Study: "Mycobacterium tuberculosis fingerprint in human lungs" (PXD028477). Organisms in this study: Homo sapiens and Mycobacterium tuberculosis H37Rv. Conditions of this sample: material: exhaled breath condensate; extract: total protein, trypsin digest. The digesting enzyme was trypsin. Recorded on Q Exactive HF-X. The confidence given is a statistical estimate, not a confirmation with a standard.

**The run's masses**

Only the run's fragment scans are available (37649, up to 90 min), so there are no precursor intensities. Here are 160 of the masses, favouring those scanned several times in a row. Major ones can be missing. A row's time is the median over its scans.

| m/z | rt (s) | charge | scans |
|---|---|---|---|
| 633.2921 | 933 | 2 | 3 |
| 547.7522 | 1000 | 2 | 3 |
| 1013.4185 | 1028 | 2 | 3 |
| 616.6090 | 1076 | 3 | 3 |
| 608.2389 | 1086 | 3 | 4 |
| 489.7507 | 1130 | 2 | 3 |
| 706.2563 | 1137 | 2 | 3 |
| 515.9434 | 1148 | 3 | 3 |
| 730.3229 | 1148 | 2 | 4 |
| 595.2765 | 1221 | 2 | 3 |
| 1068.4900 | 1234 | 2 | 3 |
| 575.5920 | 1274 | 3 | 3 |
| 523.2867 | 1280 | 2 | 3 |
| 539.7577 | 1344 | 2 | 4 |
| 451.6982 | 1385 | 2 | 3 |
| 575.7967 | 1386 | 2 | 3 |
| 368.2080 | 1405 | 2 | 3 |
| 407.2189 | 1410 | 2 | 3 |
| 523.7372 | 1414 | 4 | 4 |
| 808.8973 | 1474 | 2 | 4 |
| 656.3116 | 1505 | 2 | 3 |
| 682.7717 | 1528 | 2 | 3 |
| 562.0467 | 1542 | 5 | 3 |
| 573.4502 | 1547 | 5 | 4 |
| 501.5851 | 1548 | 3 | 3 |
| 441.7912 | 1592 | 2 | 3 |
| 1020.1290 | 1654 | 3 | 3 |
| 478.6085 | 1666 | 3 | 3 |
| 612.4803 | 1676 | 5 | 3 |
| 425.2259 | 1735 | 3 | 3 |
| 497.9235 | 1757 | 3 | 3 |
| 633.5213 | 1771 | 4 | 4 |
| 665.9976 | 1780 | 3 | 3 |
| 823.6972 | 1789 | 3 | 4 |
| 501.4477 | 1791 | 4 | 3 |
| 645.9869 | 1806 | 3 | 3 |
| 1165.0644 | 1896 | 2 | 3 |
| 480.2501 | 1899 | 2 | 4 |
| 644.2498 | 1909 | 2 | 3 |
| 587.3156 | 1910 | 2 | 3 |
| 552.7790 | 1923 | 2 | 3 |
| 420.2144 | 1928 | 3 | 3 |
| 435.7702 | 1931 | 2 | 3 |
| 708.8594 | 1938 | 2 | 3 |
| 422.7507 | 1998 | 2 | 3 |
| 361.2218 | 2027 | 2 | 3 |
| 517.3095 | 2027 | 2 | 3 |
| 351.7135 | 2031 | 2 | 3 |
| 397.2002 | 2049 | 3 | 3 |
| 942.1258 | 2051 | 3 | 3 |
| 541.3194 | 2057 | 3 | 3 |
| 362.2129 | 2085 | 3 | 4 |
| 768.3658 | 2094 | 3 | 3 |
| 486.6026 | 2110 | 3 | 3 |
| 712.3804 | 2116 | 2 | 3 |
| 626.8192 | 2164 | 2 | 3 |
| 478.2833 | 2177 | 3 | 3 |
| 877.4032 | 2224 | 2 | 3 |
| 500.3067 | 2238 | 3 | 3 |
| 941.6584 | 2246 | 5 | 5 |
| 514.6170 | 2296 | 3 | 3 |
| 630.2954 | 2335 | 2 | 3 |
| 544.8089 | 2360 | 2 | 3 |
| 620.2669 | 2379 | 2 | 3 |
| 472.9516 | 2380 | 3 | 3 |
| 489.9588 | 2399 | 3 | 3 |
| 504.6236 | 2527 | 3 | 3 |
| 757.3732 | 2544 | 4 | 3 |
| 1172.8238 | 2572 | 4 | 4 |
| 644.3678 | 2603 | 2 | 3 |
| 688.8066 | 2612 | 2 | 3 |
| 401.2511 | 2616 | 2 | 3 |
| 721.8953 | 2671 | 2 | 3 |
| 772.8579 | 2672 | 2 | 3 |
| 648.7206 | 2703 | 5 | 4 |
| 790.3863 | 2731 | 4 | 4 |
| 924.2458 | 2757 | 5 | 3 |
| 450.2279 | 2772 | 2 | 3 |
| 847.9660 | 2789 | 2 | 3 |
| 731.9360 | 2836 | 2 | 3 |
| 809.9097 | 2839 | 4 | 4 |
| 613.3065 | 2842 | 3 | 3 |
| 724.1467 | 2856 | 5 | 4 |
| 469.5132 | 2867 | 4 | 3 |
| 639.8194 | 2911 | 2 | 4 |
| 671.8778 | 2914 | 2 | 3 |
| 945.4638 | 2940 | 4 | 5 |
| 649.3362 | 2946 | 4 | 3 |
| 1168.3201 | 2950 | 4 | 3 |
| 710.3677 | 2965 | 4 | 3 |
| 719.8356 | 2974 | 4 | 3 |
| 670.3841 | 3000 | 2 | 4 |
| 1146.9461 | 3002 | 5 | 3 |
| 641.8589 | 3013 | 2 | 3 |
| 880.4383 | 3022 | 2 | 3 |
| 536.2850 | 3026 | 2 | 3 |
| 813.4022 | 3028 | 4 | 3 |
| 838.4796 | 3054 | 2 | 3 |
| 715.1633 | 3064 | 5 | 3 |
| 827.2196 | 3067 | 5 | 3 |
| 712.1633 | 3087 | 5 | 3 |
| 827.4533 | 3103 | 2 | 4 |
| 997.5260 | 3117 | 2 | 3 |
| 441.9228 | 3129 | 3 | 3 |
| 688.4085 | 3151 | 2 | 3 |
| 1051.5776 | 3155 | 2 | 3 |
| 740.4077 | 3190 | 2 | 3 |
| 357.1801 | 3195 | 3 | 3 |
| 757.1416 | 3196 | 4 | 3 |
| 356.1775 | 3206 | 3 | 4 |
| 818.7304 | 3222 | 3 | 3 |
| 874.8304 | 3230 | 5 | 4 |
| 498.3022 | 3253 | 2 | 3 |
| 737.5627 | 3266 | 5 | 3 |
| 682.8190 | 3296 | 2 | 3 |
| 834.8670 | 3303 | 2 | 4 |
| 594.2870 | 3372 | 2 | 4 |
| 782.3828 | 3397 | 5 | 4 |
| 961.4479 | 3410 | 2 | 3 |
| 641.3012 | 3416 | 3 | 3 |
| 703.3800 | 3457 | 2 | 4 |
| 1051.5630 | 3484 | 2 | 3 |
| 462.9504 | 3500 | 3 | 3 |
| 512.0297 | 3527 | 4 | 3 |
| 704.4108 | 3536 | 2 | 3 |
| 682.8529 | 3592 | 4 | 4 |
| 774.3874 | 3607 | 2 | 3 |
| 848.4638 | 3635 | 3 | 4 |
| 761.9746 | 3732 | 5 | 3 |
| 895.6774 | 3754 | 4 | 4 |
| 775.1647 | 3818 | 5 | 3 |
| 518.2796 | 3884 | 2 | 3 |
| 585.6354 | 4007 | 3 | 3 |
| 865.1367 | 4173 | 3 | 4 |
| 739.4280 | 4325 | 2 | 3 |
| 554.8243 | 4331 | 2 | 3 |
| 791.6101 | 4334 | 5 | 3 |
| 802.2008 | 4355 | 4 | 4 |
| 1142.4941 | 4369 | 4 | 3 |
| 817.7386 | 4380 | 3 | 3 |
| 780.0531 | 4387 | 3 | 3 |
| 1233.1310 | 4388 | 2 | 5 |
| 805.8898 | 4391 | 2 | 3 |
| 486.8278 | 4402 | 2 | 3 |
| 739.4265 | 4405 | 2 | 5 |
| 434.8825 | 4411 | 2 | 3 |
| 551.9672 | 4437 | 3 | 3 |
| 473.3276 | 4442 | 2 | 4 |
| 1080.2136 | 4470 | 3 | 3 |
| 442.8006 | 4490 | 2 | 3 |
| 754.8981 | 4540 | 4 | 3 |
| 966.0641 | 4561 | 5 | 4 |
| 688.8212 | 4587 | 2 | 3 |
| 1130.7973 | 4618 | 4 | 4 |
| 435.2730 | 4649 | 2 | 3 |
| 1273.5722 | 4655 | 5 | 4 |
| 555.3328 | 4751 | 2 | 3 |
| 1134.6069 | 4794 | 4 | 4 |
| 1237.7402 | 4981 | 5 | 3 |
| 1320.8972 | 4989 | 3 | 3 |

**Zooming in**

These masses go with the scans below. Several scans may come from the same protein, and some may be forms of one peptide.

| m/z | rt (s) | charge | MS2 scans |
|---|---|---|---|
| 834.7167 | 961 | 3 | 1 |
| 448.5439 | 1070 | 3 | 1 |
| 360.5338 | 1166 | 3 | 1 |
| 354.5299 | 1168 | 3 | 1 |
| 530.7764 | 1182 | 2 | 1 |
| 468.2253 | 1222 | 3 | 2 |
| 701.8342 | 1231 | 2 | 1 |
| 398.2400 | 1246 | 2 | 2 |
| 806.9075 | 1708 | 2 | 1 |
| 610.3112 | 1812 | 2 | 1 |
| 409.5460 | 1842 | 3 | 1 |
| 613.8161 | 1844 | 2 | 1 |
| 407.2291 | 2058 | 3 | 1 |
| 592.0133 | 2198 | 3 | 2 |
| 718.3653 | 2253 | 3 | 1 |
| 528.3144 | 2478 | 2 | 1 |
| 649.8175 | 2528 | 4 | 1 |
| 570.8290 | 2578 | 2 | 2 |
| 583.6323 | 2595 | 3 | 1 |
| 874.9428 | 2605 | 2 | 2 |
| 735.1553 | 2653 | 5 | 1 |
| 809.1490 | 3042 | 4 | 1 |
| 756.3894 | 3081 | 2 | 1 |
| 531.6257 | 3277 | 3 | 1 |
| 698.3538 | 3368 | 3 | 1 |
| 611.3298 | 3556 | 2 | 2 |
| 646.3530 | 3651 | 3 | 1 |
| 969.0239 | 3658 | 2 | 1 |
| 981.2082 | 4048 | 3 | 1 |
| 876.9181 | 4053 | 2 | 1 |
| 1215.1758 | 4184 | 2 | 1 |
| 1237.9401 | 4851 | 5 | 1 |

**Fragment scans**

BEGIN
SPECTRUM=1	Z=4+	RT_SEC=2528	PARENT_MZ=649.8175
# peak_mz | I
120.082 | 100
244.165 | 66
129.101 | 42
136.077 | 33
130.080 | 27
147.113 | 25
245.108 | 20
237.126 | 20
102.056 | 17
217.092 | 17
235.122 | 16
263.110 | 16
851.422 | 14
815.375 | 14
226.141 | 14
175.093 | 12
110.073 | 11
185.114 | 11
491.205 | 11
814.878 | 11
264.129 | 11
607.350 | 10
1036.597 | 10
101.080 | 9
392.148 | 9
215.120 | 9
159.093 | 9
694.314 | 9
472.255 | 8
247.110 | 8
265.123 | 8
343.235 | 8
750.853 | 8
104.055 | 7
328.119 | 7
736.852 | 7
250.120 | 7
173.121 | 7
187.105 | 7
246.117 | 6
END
Candidate: not identified

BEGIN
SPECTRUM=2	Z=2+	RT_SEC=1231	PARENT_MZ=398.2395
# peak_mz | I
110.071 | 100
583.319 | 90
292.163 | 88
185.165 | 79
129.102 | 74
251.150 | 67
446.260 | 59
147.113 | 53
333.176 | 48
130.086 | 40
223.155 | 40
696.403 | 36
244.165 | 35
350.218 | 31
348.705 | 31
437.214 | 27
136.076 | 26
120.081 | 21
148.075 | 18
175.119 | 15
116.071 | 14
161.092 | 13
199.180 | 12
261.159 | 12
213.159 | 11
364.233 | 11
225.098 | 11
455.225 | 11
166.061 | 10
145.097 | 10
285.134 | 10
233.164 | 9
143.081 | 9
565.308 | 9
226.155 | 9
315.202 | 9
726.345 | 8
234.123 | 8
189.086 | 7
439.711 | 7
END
Candidate: VLHIGEK (prob. 99%)
From: Thyroxine-binding globulin (SERPINA7, P05543)
Fragment ions:
| m/z | ion |
|---|---|
| 110.071 | immonium H |
| 129.102 | y1-H2O+ |
| 130.086 | y1-NH3+ |
| 147.113 | y1+ |
| 185.165 | a2+ |
| 213.159 | b2+ |
| 223.155 | int(LH-CO) |
| 251.150 | int(LH) |
| 292.163 | y5++ |
| 333.176 | y3+ |
| 348.705 | y6++ |
| 350.218 | b3+ |
| 364.233 | int(LHI) |
| 437.214 | int(HIGE) |
| 446.260 | y4+ |
| 565.308 | y5-H2O+ |
| 583.319 | y5+ |
| 696.403 | y6+ |

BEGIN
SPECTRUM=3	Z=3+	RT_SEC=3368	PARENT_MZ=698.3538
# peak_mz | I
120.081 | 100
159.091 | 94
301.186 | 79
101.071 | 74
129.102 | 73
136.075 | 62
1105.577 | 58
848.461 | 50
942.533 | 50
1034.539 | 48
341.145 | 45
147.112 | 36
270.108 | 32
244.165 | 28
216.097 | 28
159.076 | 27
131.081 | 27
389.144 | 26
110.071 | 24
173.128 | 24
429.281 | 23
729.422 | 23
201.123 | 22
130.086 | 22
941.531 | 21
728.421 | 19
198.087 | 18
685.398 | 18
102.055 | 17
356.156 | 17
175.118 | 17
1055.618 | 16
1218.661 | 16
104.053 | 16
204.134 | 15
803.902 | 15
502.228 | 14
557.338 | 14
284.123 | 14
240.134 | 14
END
Candidate: ASQSIS(+27.99)SWLAWYQQKPGK (prob. 45%); or ASQSISS(+27.99)WLAWYQQKPGK (prob. 45%)
From: Immunoglobulin kappa variable 1-5 (IGKV1-5, P01602)
Fragment ions (first sequence):
| m/z | ion |
|---|---|
| 101.071 | immonium Q |
| 129.102 | y1-H2O+ |
| 130.086 | y1-NH3+ |
| 131.081 | a2+ |
| 136.075 | immonium Y |
| 147.112 | y1+ |
| 159.076 | b2+ |
| 159.091 | immonium W |
| 173.128 | int(SI-CO) |
| 198.087 | int(SQ-H2O) |
| 201.123 | int(SI) |
| 204.134 | y2+ |
| 216.097 | int(SQ) |
| 270.108 | b3-NH3+ |
| 301.186 | y3+ |
| 356.156 | b4-H2O+ |
| 389.144 | int(S(+27.99)SW) |
| 429.281 | y4+ |
| 502.228 | int(IS(+27.99)SW) |
| 557.338 | y5+ |
| 685.398 | y6+ |
| 803.902 | y13++ |
| 848.461 | y7+ |
| 1034.539 | y8+ |
| 1105.577 | y9+ |
| 1218.661 | y10+ |

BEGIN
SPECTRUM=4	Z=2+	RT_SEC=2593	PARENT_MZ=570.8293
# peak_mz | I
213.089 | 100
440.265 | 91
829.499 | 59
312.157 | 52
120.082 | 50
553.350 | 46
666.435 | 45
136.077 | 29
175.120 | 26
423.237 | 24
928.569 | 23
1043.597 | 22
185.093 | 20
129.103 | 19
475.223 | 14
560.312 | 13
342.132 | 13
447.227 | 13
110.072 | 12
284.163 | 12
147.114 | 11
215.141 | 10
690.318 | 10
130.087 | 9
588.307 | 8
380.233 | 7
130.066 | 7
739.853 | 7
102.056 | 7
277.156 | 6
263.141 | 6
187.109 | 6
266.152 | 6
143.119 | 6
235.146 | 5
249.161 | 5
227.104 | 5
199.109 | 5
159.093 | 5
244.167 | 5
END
Candidate: PDVYLLPPAR (prob. 99%)
From: Immunoglobulin heavy constant mu (IGHM, P01871) (or a close relative)
Fragment ions:
| m/z | ion |
|---|---|
| 136.077 | immonium Y |
| 175.120 | y1+ |
| 185.093 | a2+ |
| 213.089 | b2+ |
| 235.146 | int(VY-CO) |
| 249.161 | int(YL-CO) |
| 263.141 | int(VY) |
| 266.152 | int(PPA) |
| 277.156 | int(YL) |
| 284.163 | a3+ |
| 312.157 | b3+ |
| 423.237 | y4-NH3+ |
| 440.265 | y4+ |
| 447.227 | a4+ |
| 475.223 | b4+ |
| 553.350 | y5+ |
| 560.312 | a5+ |
| 588.307 | b5+ |
| 666.435 | y6+ |
| 829.499 | y7+ |
| 928.569 | y8+ |
| 1043.597 | y9+ |

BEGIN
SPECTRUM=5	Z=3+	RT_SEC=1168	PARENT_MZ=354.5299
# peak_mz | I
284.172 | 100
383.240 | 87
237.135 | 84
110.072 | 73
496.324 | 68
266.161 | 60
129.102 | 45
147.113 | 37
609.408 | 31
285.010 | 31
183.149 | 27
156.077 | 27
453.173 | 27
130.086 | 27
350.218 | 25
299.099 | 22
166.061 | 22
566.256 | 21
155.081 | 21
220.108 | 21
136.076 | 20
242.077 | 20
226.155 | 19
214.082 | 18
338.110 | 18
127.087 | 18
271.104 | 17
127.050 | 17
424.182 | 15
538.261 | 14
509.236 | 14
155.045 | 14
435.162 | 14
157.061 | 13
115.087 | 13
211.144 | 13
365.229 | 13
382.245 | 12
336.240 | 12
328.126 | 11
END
Candidate: GD(-18.01)SGGPLIVHK (prob. 75%); or GDS(-18.01)GGPLIVHK (prob. 10%)
From: Complement factor B (CFB, P00751)
Fragment ions (first sequence):
| m/z | ion |
|---|---|
| 110.072 | immonium H |
| 127.050 | a2+ |
| 127.087 | int(GP-CO) |
| 129.102 | y1-H2O+ |
| 130.086 | y1-NH3+ |
| 147.113 | y1+ |
| 155.045 | b2+ |
| 155.081 | int(GP) |
| 183.149 | int(PL-CO) |
| 211.144 | int(PL) |
| 214.082 | a3+ |
| 237.135 | int(VH) |
| 242.077 | b3+ |
| 266.161 | y2-H2O+ |
| 271.104 | a4+ |
| 284.172 | y2+ |
| 299.099 | b4+ |
| 338.110 | b5-H2O+ |
| 350.218 | int(IVH) |
| 365.229 | y3-H2O+ |
| 382.245 | y7++ |
| 383.240 | y3+ |
| 435.162 | b6-H2O+ |
| 453.173 | b6+ |
| 496.324 | y4+ |
| 538.261 | a7+ |
| 566.256 | b7+ |
| 609.408 | y5+ |

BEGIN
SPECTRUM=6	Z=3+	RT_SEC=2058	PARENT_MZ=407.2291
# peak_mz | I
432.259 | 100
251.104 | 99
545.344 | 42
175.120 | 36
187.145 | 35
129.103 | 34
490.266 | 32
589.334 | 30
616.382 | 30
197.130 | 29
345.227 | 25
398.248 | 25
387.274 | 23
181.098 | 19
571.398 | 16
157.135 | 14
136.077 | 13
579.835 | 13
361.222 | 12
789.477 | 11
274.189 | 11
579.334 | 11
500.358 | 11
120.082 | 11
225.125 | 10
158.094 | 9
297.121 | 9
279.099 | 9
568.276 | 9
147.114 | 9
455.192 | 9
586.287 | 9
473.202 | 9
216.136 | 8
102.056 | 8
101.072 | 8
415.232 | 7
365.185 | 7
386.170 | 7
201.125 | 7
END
Candidate: SGTSASLAISGLR (prob. 90%)
From: Immunoglobulin lambda variable 1-47 (IGLV1-47, P01700)
Fragment ions:
| m/z | ion |
|---|---|
| 158.094 | y1-NH3+ |
| 175.120 | y1+ |
| 345.227 | y3+ |
| 386.170 | b5-H2O+ |
| 415.232 | y4-NH3+ |
| 432.259 | y4+ |
| 473.202 | b6-H2O+ |
| 545.344 | y5+ |
| 586.287 | b7-H2O+ |
| 616.382 | y6+ |

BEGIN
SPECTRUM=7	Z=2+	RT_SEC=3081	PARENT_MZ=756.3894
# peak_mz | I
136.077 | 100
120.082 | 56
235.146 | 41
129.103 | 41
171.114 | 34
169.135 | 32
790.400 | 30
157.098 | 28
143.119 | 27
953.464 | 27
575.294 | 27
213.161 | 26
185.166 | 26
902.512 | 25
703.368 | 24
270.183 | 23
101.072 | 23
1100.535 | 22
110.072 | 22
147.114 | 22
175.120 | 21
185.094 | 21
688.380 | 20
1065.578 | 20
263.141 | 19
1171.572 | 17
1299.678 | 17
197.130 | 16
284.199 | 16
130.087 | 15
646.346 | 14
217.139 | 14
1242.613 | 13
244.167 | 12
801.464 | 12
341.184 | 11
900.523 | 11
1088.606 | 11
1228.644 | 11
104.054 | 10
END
Candidate: GIVAAFYSGPSLSDK (prob. 99%)
From: Phosphatidylinositol-glycan-specific phospholipase D (GPLD1, P80108)
Fragment ions:
| m/z | ion |
|---|---|
| 120.082 | immonium F |
| 129.103 | y1-H2O+ |
| 130.087 | y1-NH3+ |
| 136.077 | immonium Y |
| 143.119 | a2+ |
| 147.114 | y1+ |
| 157.098 | int(PS-CO) |
| 171.114 | b2+ |
| 185.094 | int(PS) |
| 270.183 | b3+ |
| 646.346 | y6+ |
| 703.368 | y7+ |
| 790.400 | y8+ |
| 953.464 | y9+ |
| 1100.535 | y10+ |
| 1171.572 | y11+ |
| 1242.613 | y12+ |
Looks chimeric with: LVAYYTLIGASGQR [z=2] - y1+ 175.120, b2+ 213.161, b3+ 284.199, y6+ 575.294, y7+ 688.380, y8+ 801.464, y9+ 902.512, y10+ 1065.578, y11+ 1228.644, y12+ 1299.678

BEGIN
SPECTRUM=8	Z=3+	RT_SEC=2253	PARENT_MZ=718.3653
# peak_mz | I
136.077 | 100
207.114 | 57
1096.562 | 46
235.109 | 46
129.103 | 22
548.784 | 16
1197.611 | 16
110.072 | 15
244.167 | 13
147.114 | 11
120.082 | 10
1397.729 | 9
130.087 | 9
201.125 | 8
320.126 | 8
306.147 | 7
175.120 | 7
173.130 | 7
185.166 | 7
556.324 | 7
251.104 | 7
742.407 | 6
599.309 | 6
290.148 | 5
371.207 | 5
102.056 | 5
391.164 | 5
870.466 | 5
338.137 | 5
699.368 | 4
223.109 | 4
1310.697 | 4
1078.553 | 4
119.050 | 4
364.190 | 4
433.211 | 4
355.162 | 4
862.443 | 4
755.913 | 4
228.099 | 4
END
Candidate: YAASSYLSLTPEQWRS(-18.01)RR (prob. 70%); or YAASSYLSLTPE(-18.01)QWRSRR (prob. 15%)
From: Immunoglobulin lambda-like polypeptide 1 (IGLL1, P15814)
Fragment ions (first sequence):
| m/z | ion |
|---|---|
| 136.077 | immonium Y |
| 175.120 | y1+ |
| 207.114 | a2+ |
| 235.109 | b2+ |
| 306.147 | b3+ |
| 548.784 | y8++ |
| 599.309 | y9++ |
| 699.368 | y11++ |
| 742.407 | y5+ |
| 755.913 | y12++ |
| 870.466 | y6+ |
| 1078.553 | y8-H2O+ |
| 1096.562 | y8+ |
| 1197.611 | y9+ |
| 1310.697 | y10+ |
| 1397.729 | y11+ |

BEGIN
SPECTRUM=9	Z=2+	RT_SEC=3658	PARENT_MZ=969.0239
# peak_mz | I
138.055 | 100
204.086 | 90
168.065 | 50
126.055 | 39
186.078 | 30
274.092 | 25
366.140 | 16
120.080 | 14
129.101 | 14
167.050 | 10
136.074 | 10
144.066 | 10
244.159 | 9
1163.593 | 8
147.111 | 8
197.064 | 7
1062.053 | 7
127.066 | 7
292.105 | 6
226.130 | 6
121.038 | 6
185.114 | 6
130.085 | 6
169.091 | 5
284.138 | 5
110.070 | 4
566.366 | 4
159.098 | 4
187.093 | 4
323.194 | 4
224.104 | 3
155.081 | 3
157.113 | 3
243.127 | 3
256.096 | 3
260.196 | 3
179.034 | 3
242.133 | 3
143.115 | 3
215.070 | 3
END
Candidate: KNQGILEFYGDDIALLK (prob. 60%)
From: Complement C2 (C2, P06681), if the peptide is right
Fragment ions:
| m/z | ion |
|---|---|
| 120.080 | immonium F |
| 129.101 | y1-H2O+ |
| 130.085 | y1-NH3+ |
| 136.074 | immonium Y |
| 147.111 | y1+ |
| 260.196 | y2+ |

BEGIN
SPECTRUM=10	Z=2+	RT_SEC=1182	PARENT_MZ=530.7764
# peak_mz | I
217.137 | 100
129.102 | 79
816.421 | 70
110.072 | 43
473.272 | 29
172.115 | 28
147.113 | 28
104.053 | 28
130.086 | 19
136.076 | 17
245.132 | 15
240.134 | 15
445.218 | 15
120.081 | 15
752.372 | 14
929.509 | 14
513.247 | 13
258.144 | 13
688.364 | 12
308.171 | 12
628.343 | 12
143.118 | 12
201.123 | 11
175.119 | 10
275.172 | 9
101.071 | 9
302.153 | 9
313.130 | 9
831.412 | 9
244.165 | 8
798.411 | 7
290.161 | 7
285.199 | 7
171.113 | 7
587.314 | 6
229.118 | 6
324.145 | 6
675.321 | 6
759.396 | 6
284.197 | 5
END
Candidate: MLGATNPTQK (prob. 99%)
From: Complement C2 (C2, P06681)
Fragment ions:
| m/z | ion |
|---|---|
| 101.071 | immonium Q |
| 104.053 | immonium M |
| 129.102 | y1-H2O+ |
| 130.086 | y1-NH3+ |
| 143.118 | int(LG-CO) |
| 147.113 | y1+ |
| 171.113 | int(LG) |
| 217.137 | a2+ |
| 245.132 | b2+ |
| 258.144 | y2-NH3+ |
| 275.172 | y2+ |
| 302.153 | b3+ |
| 473.272 | y4+ |
| 587.314 | y5+ |
| 688.364 | y6+ |
| 759.396 | y7+ |
| 798.411 | y8-H2O+ |
| 816.421 | y8+ |
| 929.509 | y9+ |

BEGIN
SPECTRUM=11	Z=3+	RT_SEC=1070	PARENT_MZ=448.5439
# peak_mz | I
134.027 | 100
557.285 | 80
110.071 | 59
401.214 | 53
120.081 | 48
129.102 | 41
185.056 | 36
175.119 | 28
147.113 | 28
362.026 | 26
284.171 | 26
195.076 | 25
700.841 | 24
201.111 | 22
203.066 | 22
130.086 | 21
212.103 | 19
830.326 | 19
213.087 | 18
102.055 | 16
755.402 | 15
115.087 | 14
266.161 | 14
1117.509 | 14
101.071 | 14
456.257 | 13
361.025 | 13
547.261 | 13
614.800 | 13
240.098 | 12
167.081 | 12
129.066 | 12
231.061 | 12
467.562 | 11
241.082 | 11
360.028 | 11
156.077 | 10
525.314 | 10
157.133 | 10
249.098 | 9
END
Candidate: DDSDRPSGIPER (prob. 99%)
From: Immunoglobulin lambda variable 3-21 (IGLV3-21, P80748)
Fragment ions:
| m/z | ion |
|---|---|
| 102.055 | immonium E |
| 175.119 | y1+ |
| 201.111 | y3++ |
| 203.066 | a2+ |
| 231.061 | b2+ |
| 401.214 | y3+ |
| 456.257 | y8++ |
| 557.285 | y10++ |
| 614.800 | y11++ |
| 755.402 | y7+ |
| 830.326 | b8+ |

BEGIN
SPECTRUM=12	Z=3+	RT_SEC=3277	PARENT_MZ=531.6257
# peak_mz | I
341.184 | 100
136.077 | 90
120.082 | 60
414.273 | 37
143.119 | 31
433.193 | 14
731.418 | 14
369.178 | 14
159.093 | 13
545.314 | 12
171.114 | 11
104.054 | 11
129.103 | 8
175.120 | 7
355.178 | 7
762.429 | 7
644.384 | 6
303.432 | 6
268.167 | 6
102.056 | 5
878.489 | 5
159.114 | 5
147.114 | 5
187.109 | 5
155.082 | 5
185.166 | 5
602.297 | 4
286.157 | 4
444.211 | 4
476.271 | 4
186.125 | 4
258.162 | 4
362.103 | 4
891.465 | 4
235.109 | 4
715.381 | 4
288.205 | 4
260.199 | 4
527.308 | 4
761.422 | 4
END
Candidate: WK(+57.02)ETLFSVMPGLK (prob. 50%); or (+57.02)-WKETLFSVMPGLK (prob. 20%)
From: Inter-alpha-trypsin inhibitor heavy chain H4 (ITIH4, Q14624), if the peptide is right
Fragment ions (first sequence):
| m/z | ion |
|---|---|
| 102.056 | immonium E |
| 104.054 | immonium M |
| 120.082 | immonium F |
| 129.103 | y1-H2O+ |
| 147.114 | y1+ |
| 159.093 | immonium W |
| 159.114 | y3++ |
| 260.199 | y2+ |
| 268.167 | int(PGL) |
| 355.178 | b2-NH3+ |
| 414.273 | y4+ |
| 545.314 | y5+ |
| 602.297 | b4+ |
| 644.384 | y6+ |
| 715.381 | b5+ |
| 731.418 | y7+ |
| 878.489 | y8+ |

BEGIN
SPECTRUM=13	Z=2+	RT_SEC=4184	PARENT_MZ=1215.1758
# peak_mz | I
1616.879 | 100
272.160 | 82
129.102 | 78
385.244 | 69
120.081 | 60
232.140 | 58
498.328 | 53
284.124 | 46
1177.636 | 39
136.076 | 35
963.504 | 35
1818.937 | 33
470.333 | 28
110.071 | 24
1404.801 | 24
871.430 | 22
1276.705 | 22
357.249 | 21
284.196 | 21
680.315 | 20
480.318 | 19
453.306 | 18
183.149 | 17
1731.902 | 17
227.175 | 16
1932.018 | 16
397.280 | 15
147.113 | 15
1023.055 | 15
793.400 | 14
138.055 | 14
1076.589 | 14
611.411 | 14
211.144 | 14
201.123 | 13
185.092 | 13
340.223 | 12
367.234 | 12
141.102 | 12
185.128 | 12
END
Candidate: TGLLLLSDPDKVTIGLLFWDGR (prob. 99%)
From: Inter-alpha-trypsin inhibitor heavy chain H4 (ITIH4, Q14624)
Fragment ions:
| m/z | ion |
|---|---|
| 120.081 | immonium F |
| 201.123 | int(LS) |
| 227.175 | int(LL) |
| 232.140 | y2+ |
| 272.160 | b3+ |
| 284.196 | int(GLL) |
| 357.249 | a4+ |
| 367.234 | b4-H2O+ |
| 385.244 | b4+ |
| 397.280 | int(GLLL) |
| 470.333 | a5+ |
| 480.318 | b5-H2O+ |
| 498.328 | b5+ |
| 611.411 | b6+ |
| 680.315 | y5+ |
| 793.400 | y6+ |
| 963.504 | y8+ |
| 1023.055 | y18++ |
| 1076.589 | y9+ |
| 1177.636 | y10+ |
| 1276.705 | y11+ |
| 1404.801 | y12+ |
| 1616.879 | y14+ |
| 1731.902 | y15+ |
| 1818.937 | y16+ |
| 1932.018 | y17+ |

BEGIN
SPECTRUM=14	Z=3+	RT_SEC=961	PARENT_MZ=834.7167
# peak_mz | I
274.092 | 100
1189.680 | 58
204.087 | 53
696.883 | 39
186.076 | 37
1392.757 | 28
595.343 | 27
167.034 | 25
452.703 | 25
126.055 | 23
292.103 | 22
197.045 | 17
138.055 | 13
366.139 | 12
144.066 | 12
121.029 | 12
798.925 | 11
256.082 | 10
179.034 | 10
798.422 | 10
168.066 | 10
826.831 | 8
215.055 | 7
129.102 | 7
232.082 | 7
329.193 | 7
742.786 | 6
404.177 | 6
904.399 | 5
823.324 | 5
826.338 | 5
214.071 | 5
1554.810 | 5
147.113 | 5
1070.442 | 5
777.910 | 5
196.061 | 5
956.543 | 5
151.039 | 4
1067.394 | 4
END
Candidate: not identified

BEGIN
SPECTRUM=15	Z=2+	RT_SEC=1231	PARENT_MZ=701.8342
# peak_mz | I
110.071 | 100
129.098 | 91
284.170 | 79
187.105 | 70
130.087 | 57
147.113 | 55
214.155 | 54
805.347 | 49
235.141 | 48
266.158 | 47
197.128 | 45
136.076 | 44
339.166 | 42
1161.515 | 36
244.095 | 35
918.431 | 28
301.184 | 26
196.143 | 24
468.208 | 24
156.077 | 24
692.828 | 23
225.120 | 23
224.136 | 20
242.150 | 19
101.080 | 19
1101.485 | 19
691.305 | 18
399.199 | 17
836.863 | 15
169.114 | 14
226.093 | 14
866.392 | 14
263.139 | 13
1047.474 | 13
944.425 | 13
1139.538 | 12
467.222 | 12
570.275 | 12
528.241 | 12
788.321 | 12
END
Candidate: QLNEINYEDHK (prob. 99%)
From: Complement factor B (CFB, P00751)
Fragment ions:
| m/z | ion |
|---|---|
| 110.071 | immonium H |
| 130.087 | y1-NH3+ |
| 136.076 | immonium Y |
| 147.113 | y1+ |
| 214.155 | a2+ |
| 242.150 | b2+ |
| 244.095 | int(NE) |
| 284.170 | y2+ |
| 339.166 | b3-NH3+ |
| 399.199 | y3+ |
| 467.222 | b4-H2O+ |
| 468.208 | b4-NH3+ |
| 528.241 | y4+ |
| 691.305 | y5+ |
| 692.828 | precursor-H2O++ |
| 788.321 | y6-NH3+ |
| 805.347 | y6+ |
| 918.431 | y7+ |
| 1047.474 | y8+ |
| 1101.485 | b9-H2O+ |
| 1161.515 | y9+ |

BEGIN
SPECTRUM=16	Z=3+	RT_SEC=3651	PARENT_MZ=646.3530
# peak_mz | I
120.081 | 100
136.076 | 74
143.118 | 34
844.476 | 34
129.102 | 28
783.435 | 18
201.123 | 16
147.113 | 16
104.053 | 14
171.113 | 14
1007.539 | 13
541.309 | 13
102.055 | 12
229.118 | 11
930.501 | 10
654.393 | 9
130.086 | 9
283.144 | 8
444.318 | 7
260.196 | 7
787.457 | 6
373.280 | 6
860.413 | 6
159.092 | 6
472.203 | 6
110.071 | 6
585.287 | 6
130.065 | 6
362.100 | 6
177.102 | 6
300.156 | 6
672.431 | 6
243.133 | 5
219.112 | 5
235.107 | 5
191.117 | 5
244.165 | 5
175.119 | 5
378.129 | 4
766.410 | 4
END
Candidate: KNQGILEFYGDDIALLK (prob. 99%)
From: Complement C2 (C2, P06681)
Fragment ions:
| m/z | ion |
|---|---|
| 102.055 | immonium E |
| 120.081 | immonium F |
| 129.102 | y1-H2O+ |
| 130.086 | y1-NH3+ |
| 136.076 | immonium Y |
| 143.118 | int(GI-CO) |
| 147.113 | y1+ |
| 171.113 | int(GI) |
| 177.102 | b3-H2O++ |
| 201.123 | int(DI-CO) |
| 229.118 | int(DI) |
| 243.133 | int(LE) |
| 260.196 | y2+ |
| 300.156 | int(DIA) |
| 373.280 | y3+ |
| 444.318 | y4+ |
| 541.309 | b5+ |
| 654.393 | b6+ |
| 672.431 | y6+ |
| 766.410 | b7-NH3+ |
| 783.435 | b7+ |
| 787.457 | y7+ |
| 844.476 | y8+ |
| 930.501 | b8+ |
| 1007.539 | y9+ |

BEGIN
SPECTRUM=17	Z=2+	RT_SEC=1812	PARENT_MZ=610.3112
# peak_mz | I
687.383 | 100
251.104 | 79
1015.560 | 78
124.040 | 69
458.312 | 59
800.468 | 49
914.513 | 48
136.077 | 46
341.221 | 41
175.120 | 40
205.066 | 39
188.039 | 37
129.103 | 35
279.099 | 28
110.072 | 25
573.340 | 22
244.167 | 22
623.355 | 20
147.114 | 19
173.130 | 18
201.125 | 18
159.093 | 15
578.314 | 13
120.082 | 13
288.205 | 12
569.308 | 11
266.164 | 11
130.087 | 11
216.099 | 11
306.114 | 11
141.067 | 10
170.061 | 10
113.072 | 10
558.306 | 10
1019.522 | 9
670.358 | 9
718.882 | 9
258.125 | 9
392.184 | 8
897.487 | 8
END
Candidate: GM(+15.99)TNINDGLLR (prob. 99%)
From: Inter-alpha-trypsin inhibitor heavy chain H3 (ITIH3, Q06033)
Fragment ions:
| m/z | ion |
|---|---|
| 141.067 | b2-CH4SO+ |
| 175.120 | y1+ |
| 205.066 | b2+ |
| 216.099 | int(TN) |
| 288.205 | y2+ |
| 306.114 | b3+ |
| 458.312 | y4+ |
| 573.340 | y5+ |
| 578.314 | precursor-CH4SO++ |
| 670.358 | y6-NH3+ |
| 687.383 | y6+ |
| 800.468 | y7+ |
| 897.487 | y8-NH3+ |
| 914.513 | y8+ |
| 1015.560 | y9+ |

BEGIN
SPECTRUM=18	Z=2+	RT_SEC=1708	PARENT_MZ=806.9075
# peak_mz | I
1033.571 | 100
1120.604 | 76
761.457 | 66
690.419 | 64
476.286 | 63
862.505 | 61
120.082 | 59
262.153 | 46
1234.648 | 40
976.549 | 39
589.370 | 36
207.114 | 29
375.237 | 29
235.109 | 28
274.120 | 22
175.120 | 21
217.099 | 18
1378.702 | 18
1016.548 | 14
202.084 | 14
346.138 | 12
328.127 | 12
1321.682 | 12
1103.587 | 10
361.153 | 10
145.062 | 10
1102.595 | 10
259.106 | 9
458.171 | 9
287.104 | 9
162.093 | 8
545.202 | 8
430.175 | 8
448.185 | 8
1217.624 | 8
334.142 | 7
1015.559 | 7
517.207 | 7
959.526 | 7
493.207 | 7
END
Candidate: FSGSNSGNTATLTISR (prob. 99%)
From: Immunoglobulin lambda variable 3-21 (IGLV3-21, P80748) (or a close relative)
Fragment ions:
| m/z | ion |
|---|---|
| 120.082 | immonium F |
| 145.062 | int(SG) |
| 175.120 | y1+ |
| 202.084 | int(SN) |
| 207.114 | a2+ |
| 217.099 | b2-H2O+ |
| 235.109 | b2+ |
| 259.106 | int(GSN) |
| 262.153 | y2+ |
| 274.120 | b3-H2O+ |
| 346.138 | int(SGSN) |
| 361.153 | b4-H2O+ |
| 375.237 | y3+ |
| 476.286 | y4+ |
| 493.207 | b5+ |
| 589.370 | y5+ |
| 690.419 | y6+ |
| 761.457 | y7+ |
| 862.505 | y8+ |
| 959.526 | y9-NH3+ |
| 976.549 | y9+ |
| 1015.559 | y10-H2O+ |
| 1016.548 | y10-NH3+ |
| 1033.571 | y10+ |
| 1102.595 | y11-H2O+ |
| 1103.587 | y11-NH3+ |
| 1120.604 | y11+ |
| 1217.624 | y12-NH3+ |
| 1234.648 | y12+ |
| 1321.682 | y13+ |
| 1378.702 | y14+ |

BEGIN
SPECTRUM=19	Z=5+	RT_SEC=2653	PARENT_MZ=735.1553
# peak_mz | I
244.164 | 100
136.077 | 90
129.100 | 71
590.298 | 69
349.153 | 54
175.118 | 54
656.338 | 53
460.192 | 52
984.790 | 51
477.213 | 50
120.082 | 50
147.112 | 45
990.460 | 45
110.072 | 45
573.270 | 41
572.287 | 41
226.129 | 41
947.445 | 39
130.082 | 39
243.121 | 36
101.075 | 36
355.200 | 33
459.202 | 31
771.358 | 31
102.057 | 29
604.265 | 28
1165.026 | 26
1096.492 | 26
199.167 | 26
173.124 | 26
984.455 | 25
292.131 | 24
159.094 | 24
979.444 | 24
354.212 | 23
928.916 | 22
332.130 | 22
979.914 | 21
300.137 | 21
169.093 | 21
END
Candidate: QGYQLIEGNQVLHSFTAVC(+57.02)QDDGTWH(+57.02)RAMPR (prob. 30%)
From: Complement C1r subcomponent (C1R, P00736), if the peptide is right
Fragment ions:
| m/z | ion |
|---|---|
| 102.057 | immonium E |
| 110.072 | immonium H |
| 120.082 | immonium F |
| 136.077 | immonium Y |
| 159.094 | immonium W |
| 175.118 | y1+ |
| 292.131 | int(YQ) |
| 300.137 | int(AMP) |
| 332.130 | b3-NH3+ |
| 349.153 | b3+ |
| 459.202 | b4-H2O+ |
| 477.213 | b4+ |
| 572.287 | b5-H2O+ |
| 573.270 | b5-NH3+ |
| 590.298 | b5+ |
| 928.916 | y15++ |
| 947.445 | y24+++ |
| 979.444 | y16++ |
| 990.460 | y25+++ |
| 1096.492 | y18++ |
| 1165.026 | y19++ |

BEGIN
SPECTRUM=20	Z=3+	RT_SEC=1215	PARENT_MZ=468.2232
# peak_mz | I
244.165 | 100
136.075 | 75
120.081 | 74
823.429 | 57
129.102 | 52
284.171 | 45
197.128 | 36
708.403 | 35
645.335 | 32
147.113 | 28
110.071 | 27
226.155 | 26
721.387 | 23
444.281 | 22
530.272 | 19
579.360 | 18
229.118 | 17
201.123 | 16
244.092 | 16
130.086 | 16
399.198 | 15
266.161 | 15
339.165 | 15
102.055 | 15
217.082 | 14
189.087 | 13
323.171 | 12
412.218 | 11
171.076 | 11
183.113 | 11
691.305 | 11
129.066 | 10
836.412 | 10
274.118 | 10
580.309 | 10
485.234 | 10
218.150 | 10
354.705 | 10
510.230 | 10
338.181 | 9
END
Same neutral mass as scan 15, at another charge and at about the same time. Shared peaks include scan 15's y1+, y2+, y3+ and y5+.
Candidate: QLNEINYEDHK (prob. 99%)
From: Complement factor B (CFB, P00751)
Fragment ions:
| m/z | ion |
|---|---|
| 102.055 | immonium E |
| 110.071 | immonium H |
| 129.102 | y1-H2O+ |
| 130.086 | y1-NH3+ |
| 136.075 | immonium Y |
| 147.113 | y1+ |
| 266.161 | y2-H2O+ |
| 284.171 | y2+ |
| 338.181 | b3-H2O+ |
| 339.165 | b3-NH3+ |
| 399.198 | y3+ |
| 485.234 | b4+ |
| 510.230 | y4-H2O+ |
| 580.309 | b5-H2O+ |
| 691.305 | y5+ |

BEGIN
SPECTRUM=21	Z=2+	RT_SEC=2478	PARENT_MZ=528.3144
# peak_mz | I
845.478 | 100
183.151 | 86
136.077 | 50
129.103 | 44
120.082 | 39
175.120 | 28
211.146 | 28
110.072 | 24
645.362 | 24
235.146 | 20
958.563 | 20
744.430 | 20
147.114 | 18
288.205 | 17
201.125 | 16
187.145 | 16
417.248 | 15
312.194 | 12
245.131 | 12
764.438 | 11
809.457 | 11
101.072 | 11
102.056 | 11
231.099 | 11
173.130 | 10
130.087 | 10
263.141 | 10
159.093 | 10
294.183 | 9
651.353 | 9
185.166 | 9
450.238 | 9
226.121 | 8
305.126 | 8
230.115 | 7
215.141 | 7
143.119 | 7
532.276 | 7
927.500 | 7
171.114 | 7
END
Candidate: PITVIDEIR (prob. 99%)
From: Complement factor B (CFB, P00751)
Fragment ions:
| m/z | ion |
|---|---|
| 102.056 | immonium E |
| 173.130 | int(TV-CO) |
| 175.120 | y1+ |
| 183.151 | a2+ |
| 187.145 | int(IT-CO) |
| 201.125 | int(TV) |
| 211.146 | b2+ |
| 215.141 | int(IT) |
| 288.205 | y2+ |
| 294.183 | b3-H2O+ |
| 312.194 | b3+ |
| 417.248 | y3+ |
| 532.276 | y4+ |
| 645.362 | y5+ |
| 744.430 | y6+ |
| 845.478 | y7+ |
| 958.563 | y8+ |

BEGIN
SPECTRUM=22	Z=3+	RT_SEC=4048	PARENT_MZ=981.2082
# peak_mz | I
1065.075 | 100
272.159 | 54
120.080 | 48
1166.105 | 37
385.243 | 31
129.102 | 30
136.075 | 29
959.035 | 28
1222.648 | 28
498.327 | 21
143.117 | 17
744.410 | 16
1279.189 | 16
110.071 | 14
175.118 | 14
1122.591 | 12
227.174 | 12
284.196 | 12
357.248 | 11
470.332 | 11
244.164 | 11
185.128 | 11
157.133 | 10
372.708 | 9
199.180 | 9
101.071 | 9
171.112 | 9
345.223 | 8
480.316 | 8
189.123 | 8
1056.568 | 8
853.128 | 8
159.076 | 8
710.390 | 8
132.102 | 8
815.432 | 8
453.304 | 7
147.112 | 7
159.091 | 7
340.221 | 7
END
Against scan 13, this peptide measures about 512.27 Da heavier. Recurring here: scan 13's b3+, b4+ and b5+. Moved by the same mass, divided by the ion's charge: that scan's y2+ to 744.410 (y7+ here), y18++ to 1279.189 (y23++ here).
Candidate: TGLLLLSDPDKVTIGLLFWDGRGEGLR (prob. 90%)
From: Inter-alpha-trypsin inhibitor heavy chain H4 (ITIH4, Q14624)
Fragment ions:
| m/z | ion |
|---|---|
| 120.080 | immonium F |
| 143.117 | int(GL-CO) |
| 159.076 | b2+ |
| 159.091 | immonium W |
| 171.112 | int(GL) |
| 175.118 | y1+ |
| 199.180 | int(LL-CO) |
| 227.174 | int(LL) |
| 244.164 | a3+ |
| 272.159 | b3+ |
| 284.196 | int(GLL) |
| 345.223 | y3+ |
| 357.248 | a4+ |
| 372.708 | y7++ |
| 385.243 | b4+ |
| 470.332 | a5+ |
| 480.316 | b5-H2O+ |
| 498.327 | b5+ |
| 744.410 | y7+ |
| 959.035 | y17++ |
| 1056.568 | y19-NH3++ |
| 1065.075 | y19++ |
| 1122.591 | y20++ |
| 1166.105 | y21++ |
| 1222.648 | y22++ |
| 1279.189 | y23++ |

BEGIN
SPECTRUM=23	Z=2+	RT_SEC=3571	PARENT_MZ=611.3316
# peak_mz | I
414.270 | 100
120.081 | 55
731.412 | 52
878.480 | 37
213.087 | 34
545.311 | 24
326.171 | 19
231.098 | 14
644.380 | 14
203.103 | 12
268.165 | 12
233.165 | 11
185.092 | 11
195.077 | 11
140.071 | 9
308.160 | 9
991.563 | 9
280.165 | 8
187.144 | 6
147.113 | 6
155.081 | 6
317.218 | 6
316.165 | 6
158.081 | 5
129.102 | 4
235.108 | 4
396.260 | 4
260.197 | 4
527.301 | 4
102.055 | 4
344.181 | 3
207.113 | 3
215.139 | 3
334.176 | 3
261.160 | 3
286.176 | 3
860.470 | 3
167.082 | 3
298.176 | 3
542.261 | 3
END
Candidate: ETLFSVMPGLK (prob. 99%)
From: Inter-alpha-trypsin inhibitor heavy chain H4 (ITIH4, Q14624)
Fragment ions:
| m/z | ion |
|---|---|
| 102.055 | a1+ |
| 120.081 | immonium F |
| 129.102 | y1-H2O+ |
| 147.113 | y1+ |
| 155.081 | int(PG) |
| 187.144 | int(TL-CO) |
| 203.103 | a2+ |
| 207.113 | int(FS-CO) |
| 213.087 | b2-H2O+ |
| 215.139 | int(TL) |
| 231.098 | b2+ |
| 233.165 | int(LF-CO) |
| 235.108 | int(FS) |
| 260.197 | y2+ |
| 261.160 | int(LF) |
| 268.165 | int(PGL) |
| 316.165 | int(FSV-H2O) |
| 317.218 | y3+ |
| 326.171 | b3-H2O+ |
| 334.176 | int(FSV) |
| 344.181 | b3+ |
| 396.260 | y4-H2O+ |
| 414.270 | y4+ |
| 545.311 | y5+ |
| 644.380 | y6+ |
| 731.412 | y7+ |
| 860.470 | y8-H2O+ |
| 878.480 | y8+ |
| 991.563 | y9+ |

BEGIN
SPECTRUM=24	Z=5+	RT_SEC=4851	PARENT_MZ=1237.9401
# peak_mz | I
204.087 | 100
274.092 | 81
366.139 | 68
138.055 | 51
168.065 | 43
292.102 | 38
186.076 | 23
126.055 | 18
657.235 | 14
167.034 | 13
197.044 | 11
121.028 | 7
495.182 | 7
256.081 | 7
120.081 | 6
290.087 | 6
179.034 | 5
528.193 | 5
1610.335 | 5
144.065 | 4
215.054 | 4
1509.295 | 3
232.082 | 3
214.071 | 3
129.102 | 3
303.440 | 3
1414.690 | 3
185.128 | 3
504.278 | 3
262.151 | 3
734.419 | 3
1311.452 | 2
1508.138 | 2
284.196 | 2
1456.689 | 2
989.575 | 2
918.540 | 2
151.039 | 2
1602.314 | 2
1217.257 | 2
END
Candidate: unassigned

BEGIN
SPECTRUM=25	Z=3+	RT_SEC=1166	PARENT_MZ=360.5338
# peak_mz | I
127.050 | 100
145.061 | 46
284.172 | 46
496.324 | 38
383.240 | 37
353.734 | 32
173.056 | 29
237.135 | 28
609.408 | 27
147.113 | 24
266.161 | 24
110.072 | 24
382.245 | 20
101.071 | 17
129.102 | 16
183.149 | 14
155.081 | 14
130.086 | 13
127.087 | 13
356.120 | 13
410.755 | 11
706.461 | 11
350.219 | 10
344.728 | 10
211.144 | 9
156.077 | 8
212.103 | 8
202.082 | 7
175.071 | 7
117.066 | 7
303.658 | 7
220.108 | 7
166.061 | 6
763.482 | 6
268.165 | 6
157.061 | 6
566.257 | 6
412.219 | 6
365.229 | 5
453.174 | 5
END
Candidate: GDSGGPLIVHK (prob. 99%)
From: Complement factor B (CFB, P00751)
Fragment ions:
| m/z | ion |
|---|---|
| 110.072 | immonium H |
| 127.087 | int(GP-CO) |
| 129.102 | y1-H2O+ |
| 130.086 | y1-NH3+ |
| 145.061 | a2+ |
| 147.113 | y1+ |
| 155.081 | int(GP) |
| 173.056 | b2+ |
| 183.149 | int(PL-CO) |
| 202.082 | int(SGG) |
| 211.144 | int(PL) |
| 212.103 | int(GGP) |
| 237.135 | int(VH) |
| 266.161 | y2-H2O+ |
| 268.165 | int(GPL) |
| 284.172 | y2+ |
| 350.219 | int(IVH) |
| 353.734 | y6++ |
| 356.120 | b5-H2O+ |
| 365.229 | y3-H2O+ |
| 382.245 | y7++ |
| 383.240 | y3+ |
| 410.755 | y8++ |
| 453.174 | b6-H2O+ |
| 496.324 | y4+ |
| 566.257 | b7-H2O+ |
| 609.408 | y5+ |
| 706.461 | y6+ |
| 763.482 | y7+ |

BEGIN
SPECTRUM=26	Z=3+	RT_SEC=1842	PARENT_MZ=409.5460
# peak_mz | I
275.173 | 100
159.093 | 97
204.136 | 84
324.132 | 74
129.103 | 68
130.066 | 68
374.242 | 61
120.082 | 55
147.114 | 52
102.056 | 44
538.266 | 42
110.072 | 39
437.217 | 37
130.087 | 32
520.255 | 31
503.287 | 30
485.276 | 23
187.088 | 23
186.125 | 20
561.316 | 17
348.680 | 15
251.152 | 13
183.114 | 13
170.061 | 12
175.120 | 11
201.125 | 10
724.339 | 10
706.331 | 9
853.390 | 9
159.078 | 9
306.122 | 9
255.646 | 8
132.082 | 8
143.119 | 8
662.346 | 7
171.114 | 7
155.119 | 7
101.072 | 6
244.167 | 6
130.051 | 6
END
Candidate: DAHLTWEVAGK (prob. 99%)
From: Immunoglobulin delta heavy chain (P0DOX3) (or a close relative)
Fragment ions:
| m/z | ion |
|---|---|
| 102.056 | immonium E |
| 110.072 | immonium H |
| 129.103 | y1-H2O+ |
| 130.087 | y1-NH3+ |
| 143.119 | int(VA-CO) |
| 147.114 | y1+ |
| 159.078 | a2+ |
| 159.093 | immonium W |
| 171.114 | int(VA) |
| 186.125 | y2-H2O+ |
| 204.136 | y2+ |
| 251.152 | int(HL) |
| 275.173 | y3+ |
| 306.122 | b3-H2O+ |
| 324.132 | b3+ |
| 374.242 | y4+ |
| 437.217 | b4+ |
| 485.276 | y5-H2O+ |
| 503.287 | y5+ |
| 520.255 | b5-H2O+ |
| 538.266 | b5+ |
| 706.331 | b6-H2O+ |
| 724.339 | b6+ |
| 853.390 | b7+ |

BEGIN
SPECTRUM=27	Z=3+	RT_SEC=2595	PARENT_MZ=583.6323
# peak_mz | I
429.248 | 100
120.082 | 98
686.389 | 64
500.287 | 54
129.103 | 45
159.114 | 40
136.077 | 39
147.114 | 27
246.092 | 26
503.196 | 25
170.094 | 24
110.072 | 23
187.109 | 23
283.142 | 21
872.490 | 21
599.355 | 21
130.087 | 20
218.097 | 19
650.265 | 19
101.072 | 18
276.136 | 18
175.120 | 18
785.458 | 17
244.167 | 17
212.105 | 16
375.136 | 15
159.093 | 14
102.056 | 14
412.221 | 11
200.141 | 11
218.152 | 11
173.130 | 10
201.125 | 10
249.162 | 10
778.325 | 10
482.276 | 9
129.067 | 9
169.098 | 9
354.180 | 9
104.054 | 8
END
Candidate: NMEQFQVSVSVAPNAK (prob. 99%)
From: Inter-alpha-trypsin inhibitor heavy chain H4 (ITIH4, Q14624)
Fragment ions:
| m/z | ion |
|---|---|
| 101.072 | immonium Q |
| 102.056 | immonium E |
| 104.054 | immonium M |
| 120.082 | immonium F |
| 129.103 | y1-H2O+ |
| 130.087 | y1-NH3+ |
| 147.114 | y1+ |
| 159.114 | int(VS-CO) |
| 169.098 | int(AP) |
| 187.109 | int(VS) |
| 200.141 | y2-H2O+ |
| 201.125 | y2-NH3+ |
| 212.105 | int(PN) |
| 218.097 | a2+ |
| 218.152 | y2+ |
| 246.092 | b2+ |
| 276.136 | int(QF) |
| 283.142 | int(APN) |
| 354.180 | int(APNA) |
| 375.136 | b3+ |
| 412.221 | y4-NH3+ |
| 429.248 | y4+ |
| 500.287 | y5+ |
| 503.196 | b4+ |
| 599.355 | y6+ |
| 650.265 | b5+ |
| 686.389 | y7+ |
| 778.325 | b6+ |
| 785.458 | y8+ |
| 872.490 | y9+ |

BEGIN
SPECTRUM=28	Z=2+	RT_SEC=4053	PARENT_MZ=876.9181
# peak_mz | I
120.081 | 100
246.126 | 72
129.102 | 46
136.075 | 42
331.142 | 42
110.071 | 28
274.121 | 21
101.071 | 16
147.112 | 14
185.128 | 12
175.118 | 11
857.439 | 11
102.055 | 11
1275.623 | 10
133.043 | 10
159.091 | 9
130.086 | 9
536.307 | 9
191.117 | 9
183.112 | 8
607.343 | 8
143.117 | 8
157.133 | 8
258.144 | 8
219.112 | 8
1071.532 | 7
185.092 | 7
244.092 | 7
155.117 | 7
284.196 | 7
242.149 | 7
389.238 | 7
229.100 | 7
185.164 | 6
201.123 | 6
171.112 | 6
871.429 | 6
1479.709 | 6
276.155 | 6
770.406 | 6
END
Candidate: C(+57.02)LGFGFDVSYAFLEK (prob. 99%)
From: Inter-alpha-trypsin inhibitor heavy chain H4 (ITIH4, Q14624)
Fragment ions:
| m/z | ion |
|---|---|
| 102.055 | immonium E |
| 120.081 | immonium F |
| 129.102 | y1-H2O+ |
| 130.086 | y1-NH3+ |
| 133.043 | a1+ |
| 136.075 | immonium Y |
| 143.117 | int(LG-CO) |
| 147.112 | y1+ |
| 171.112 | int(LG) |
| 191.117 | int(AF-CO) |
| 219.112 | int(AF) |
| 246.126 | a2+ |
| 258.144 | y2-H2O+ |
| 274.121 | b2+ |
| 276.155 | y2+ |
| 331.142 | b3+ |
| 389.238 | y3+ |
| 536.307 | y4+ |
| 607.343 | y5+ |
| 770.406 | y6+ |
| 857.439 | y7+ |
| 1071.532 | y9+ |
| 1275.623 | y11+ |
| 1479.709 | y13+ |

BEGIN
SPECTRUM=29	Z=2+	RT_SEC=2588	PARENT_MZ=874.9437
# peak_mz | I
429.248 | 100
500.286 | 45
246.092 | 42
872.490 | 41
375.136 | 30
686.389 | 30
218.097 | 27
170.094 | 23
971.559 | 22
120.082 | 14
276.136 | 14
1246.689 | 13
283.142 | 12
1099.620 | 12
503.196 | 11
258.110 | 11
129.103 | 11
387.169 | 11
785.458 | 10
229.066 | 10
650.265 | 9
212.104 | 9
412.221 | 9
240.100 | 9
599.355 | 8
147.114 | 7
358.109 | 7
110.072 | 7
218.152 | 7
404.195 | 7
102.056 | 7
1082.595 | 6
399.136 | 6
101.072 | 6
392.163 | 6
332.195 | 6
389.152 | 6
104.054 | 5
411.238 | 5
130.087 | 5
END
Same neutral mass as scan 27, in a different charge state and at about the same time. Shared peaks include that scan's y1+, y2+, y4+, y5+, y6+, y7+, y8+ and y9+.
Candidate: NMEQFQVSVSVAPNAK (prob. 99%)
From: Inter-alpha-trypsin inhibitor heavy chain H4 (ITIH4, Q14624)
Fragment ions:
| m/z | ion |
|---|---|
| 101.072 | immonium Q |
| 102.056 | immonium E |
| 104.054 | immonium M |
| 120.082 | immonium F |
| 129.103 | y1-H2O+ |
| 130.087 | y1-NH3+ |
| 147.114 | y1+ |
| 212.104 | int(PN) |
| 218.097 | a2+ |
| 218.152 | y2+ |
| 229.066 | b2-NH3+ |
| 240.100 | int(EQ-H2O) |
| 246.092 | b2+ |
| 258.110 | int(EQ) |
| 276.136 | int(QF) |
| 283.142 | int(APN) |
| 332.195 | y3+ |
| 358.109 | b3-NH3+ |
| 375.136 | b3+ |
| 389.152 | int(MEQ) |
| 404.195 | int(QFQ) |
| 411.238 | y4-H2O+ |
| 412.221 | y4-NH3+ |
| 429.248 | y4+ |
| 500.286 | y5+ |
| 503.196 | b4+ |
| 599.355 | y6+ |
| 650.265 | b5+ |
| 686.389 | y7+ |
| 785.458 | y8+ |
| 872.490 | y9+ |
| 971.559 | y10+ |
| 1082.595 | y11-NH3+ |
| 1099.620 | y11+ |
| 1246.689 | y12+ |

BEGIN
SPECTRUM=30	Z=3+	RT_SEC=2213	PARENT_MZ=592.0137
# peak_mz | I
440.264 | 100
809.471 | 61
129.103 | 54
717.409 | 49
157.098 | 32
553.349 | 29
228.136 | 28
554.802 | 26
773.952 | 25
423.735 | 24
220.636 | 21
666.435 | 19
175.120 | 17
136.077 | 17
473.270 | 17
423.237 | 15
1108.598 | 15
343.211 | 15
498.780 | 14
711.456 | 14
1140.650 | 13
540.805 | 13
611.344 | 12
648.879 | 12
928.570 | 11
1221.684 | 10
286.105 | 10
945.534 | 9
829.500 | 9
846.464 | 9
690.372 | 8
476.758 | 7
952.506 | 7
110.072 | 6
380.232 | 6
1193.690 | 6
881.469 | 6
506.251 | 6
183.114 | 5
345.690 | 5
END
Compared with scan 4, the neutral mass is about 633.38 Da heavier. The peaks in common include scan 4's y1+, y4+, y5+, y6+, y7+ and y8+. Moved by the same mass: that scan's b2+ to 846.464 (b8+ here), b3+ to 945.534 (b9+ here), b4+ to 1108.598 (b10+ here), b5+ to 1221.684 (b11+ here).
Candidate: GVALHRPDVYLLPPAR (prob. 99%)
From: Immunoglobulin heavy constant mu (IGHM, P01871) (or a close relative)
Fragment ions:
| m/z | ion |
|---|---|
| 110.072 | immonium H |
| 129.103 | a2+ |
| 136.077 | immonium Y |
| 157.098 | b2+ |
| 175.120 | y1+ |
| 220.636 | y4++ |
| 228.136 | b3+ |
| 343.211 | y3+ |
| 423.237 | y4-NH3+ |
| 423.735 | b8++ |
| 440.264 | y4+ |
| 473.270 | b9++ |
| 506.251 | int(HRPD) |
| 553.349 | y5+ |
| 554.802 | b10++ |
| 611.344 | b11++ |
| 648.879 | y11++ |
| 666.435 | y6+ |
| 717.409 | y12++ |
| 773.952 | y13++ |
| 809.471 | y14++ |
| 829.500 | y7+ |
| 846.464 | b8+ |
| 928.570 | y8+ |
| 945.534 | b9+ |
| 1108.598 | b10+ |
| 1140.650 | y10+ |
| 1193.690 | a11+ |
| 1221.684 | b11+ |

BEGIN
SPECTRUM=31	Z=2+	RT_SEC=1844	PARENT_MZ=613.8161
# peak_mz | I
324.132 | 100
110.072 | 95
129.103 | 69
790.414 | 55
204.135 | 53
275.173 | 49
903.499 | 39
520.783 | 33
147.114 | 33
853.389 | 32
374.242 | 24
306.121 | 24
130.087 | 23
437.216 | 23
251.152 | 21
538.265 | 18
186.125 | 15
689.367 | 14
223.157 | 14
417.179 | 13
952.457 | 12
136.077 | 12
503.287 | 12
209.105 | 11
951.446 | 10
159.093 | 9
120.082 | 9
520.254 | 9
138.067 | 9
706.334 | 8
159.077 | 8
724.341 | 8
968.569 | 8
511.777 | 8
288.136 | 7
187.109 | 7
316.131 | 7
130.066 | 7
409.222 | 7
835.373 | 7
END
The same neutral mass as scan 26, at another charge and at about the same time. Recurring here: scan 26's b5+, b6+, b7+, y1+, y2+, y3+, y4+ and y5+.
Candidate: DAHLTWEVAGK (prob. 99%)
From: Immunoglobulin delta heavy chain (P0DOX3) (or a close relative)
Fragment ions:
| m/z | ion |
|---|---|
| 110.072 | immonium H |
| 129.103 | y1-H2O+ |
| 130.087 | y1-NH3+ |
| 147.114 | y1+ |
| 159.077 | a2+ |
| 159.093 | immonium W |
| 186.125 | y2-H2O+ |
| 187.109 | y2-NH3+ |
| 204.135 | y2+ |
| 209.105 | int(AH) |
| 223.157 | int(HL-CO) |
| 251.152 | int(HL) |
| 275.173 | y3+ |
| 288.136 | int(TW) |
| 306.121 | b3-H2O+ |
| 316.131 | int(WE) |
| 324.132 | b3+ |
| 374.242 | y4+ |
| 409.222 | a4+ |
| 417.179 | int(TWE) |
| 437.216 | b4+ |
| 503.287 | y5+ |
| 511.777 | y9-H2O++ |
| 520.254 | b5-H2O+ |
| 520.783 | y9++ |
| 538.265 | b5+ |
| 689.367 | y6+ |
| 706.334 | b6-H2O+ |
| 724.341 | b6+ |
| 790.414 | y7+ |
| 835.373 | b7-H2O+ |
| 853.389 | b7+ |
| 903.499 | y8+ |
| 952.457 | b8+ |

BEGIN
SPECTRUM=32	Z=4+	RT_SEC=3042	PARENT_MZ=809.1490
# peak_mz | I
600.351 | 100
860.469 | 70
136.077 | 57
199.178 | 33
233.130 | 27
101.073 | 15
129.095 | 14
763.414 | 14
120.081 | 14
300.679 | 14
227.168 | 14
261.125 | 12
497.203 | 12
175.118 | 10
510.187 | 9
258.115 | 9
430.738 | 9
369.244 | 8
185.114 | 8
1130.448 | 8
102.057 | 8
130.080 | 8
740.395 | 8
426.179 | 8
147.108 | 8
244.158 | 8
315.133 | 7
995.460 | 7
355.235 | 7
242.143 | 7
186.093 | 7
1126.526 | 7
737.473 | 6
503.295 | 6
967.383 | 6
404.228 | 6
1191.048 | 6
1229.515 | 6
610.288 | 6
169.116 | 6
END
Candidate: LLQEGQALEYVC(+57.02)PSGFYPYPVQ(+0.98)TRTC(+57.02)R (prob. 50%)
From: Complement factor B (CFB, P00751), if the peptide is right
Fragment ions:
| m/z | ion |
|---|---|
| 102.057 | immonium E |
| 120.081 | immonium F |
| 136.077 | immonium Y |
| 175.118 | y1+ |
| 199.178 | a2+ |
| 315.133 | int(QEG) |
| 355.235 | b3+ |
| 740.395 | b7+ |
| 995.460 | y16++ |
| 1126.526 | y18++ |
| 1191.048 | y19++ |

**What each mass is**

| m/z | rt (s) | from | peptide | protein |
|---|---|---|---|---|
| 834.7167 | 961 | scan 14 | unassigned | - |
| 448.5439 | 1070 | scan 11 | DDSDRPSGIPER | IGLV3-21 |
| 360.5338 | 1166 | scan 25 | GDSGGPLIVHK | CFB |
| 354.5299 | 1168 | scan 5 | GD(-18.01)SGGPLIVHK (site uncertain) | CFB |
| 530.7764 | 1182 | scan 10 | MLGATNPTQK | C2 |
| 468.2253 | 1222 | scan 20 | QLNEINYEDHK | CFB |
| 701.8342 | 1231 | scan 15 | QLNEINYEDHK | CFB |
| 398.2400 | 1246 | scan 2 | VLHIGEK | SERPINA7 |
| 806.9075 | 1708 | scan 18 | FSGSNSGNTATLTISR | IGLV3-21 (or a close relative) |
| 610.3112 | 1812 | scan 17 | GM(+15.99)TNINDGLLR | ITIH3 |
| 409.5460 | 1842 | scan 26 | DAHLTWEVAGK | Immunoglobulin delta heavy chain (P0DOX3) (or a close relative) |
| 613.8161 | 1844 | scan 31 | DAHLTWEVAGK | Immunoglobulin delta heavy chain (P0DOX3) (or a close relative) |
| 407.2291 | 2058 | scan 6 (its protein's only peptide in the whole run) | SGTSASLAISGLR | IGLV1-47 (rests on one peptide) |
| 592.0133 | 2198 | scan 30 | GVALHRPDVYLLPPAR | IGHM (or a close relative) |
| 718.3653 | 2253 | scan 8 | YAASSYLSLTPEQWRS(-18.01)RR (site uncertain) | IGLL1 |
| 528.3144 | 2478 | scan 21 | PITVIDEIR | CFB |
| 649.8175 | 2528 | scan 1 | unassigned | - |
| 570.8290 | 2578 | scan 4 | PDVYLLPPAR | IGHM (or a close relative) |
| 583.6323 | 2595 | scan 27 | NMEQFQVSVSVAPNAK | ITIH4 |
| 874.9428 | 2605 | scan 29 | NMEQFQVSVSVAPNAK | ITIH4 |
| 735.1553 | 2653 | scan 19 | QGYQLIEGNQVLHSFTAVC(+57.02)QDDGTWH(+57.02)RAMPR (only a guess) | C1R, if the peptide is right |
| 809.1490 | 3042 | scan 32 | LLQEGQALEYVC(+57.02)PSGFYPYPVQ(+0.98)TRTC(+57.02)R (only a guess) | CFB, if the peptide is right |
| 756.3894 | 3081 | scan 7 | GIVAAFYSGPSLSDK | GPLD1 |
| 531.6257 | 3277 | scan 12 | WK(+57.02)ETLFSVMPGLK (uncertain) | ITIH4, if the peptide is right |
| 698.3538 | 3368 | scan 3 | ASQSIS(+27.99)SWLAWYQQKPGK (site uncertain) | IGKV1-5 |
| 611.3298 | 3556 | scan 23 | ETLFSVMPGLK | ITIH4 |
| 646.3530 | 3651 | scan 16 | KNQGILEFYGDDIALLK | C2 |
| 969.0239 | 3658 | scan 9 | KNQGILEFYGDDIALLK (uncertain) | C2, if the peptide is right |
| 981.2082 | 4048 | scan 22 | TGLLLLSDPDKVTIGLLFWDGRGEGLR | ITIH4 |
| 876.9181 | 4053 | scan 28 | C(+57.02)LGFGFDVSYAFLEK | ITIH4 |
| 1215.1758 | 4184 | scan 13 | TGLLLLSDPDKVTIGLLFWDGR | ITIH4 |
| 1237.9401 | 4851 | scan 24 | unassigned | - |

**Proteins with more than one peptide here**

- Scans 4 and 30: 2 peptides of Immunoglobulin heavy constant mu (IGHM, P01871). These scans cover residues 323-338 of its 474 residues. Each could also come from a close relative.
- Scans 5, 15, 20, 21 and 25: 3 peptides of Complement factor B (CFB, P00751). These scans cover residues 338-348, 398-406 and 697-707 of its 764 residues. Scan 32 may belong here too.
- Scans 10 and 16: 2 peptides of Complement C2 (C2, P06681). These scans cover residues 227-236 and 550-566 of its 752 residues. Scan 9 may belong here too.
- Scans 11 and 18: 2 peptides of Immunoglobulin lambda variable 3-21 (IGLV3-21, P80748). These scans cover residues 68-95 of its 117 residues. 1 of the peptides could also come from a close relative.
- Scans 13, 22, 23, 27, 28 and 29: 5 peptides of Inter-alpha-trypsin inhibitor heavy chain H4 (ITIH4, Q14624). These scans cover residues 124-139, 414-428, 816-826 and 832-858 of its 930 residues. Scan 12 may belong here too.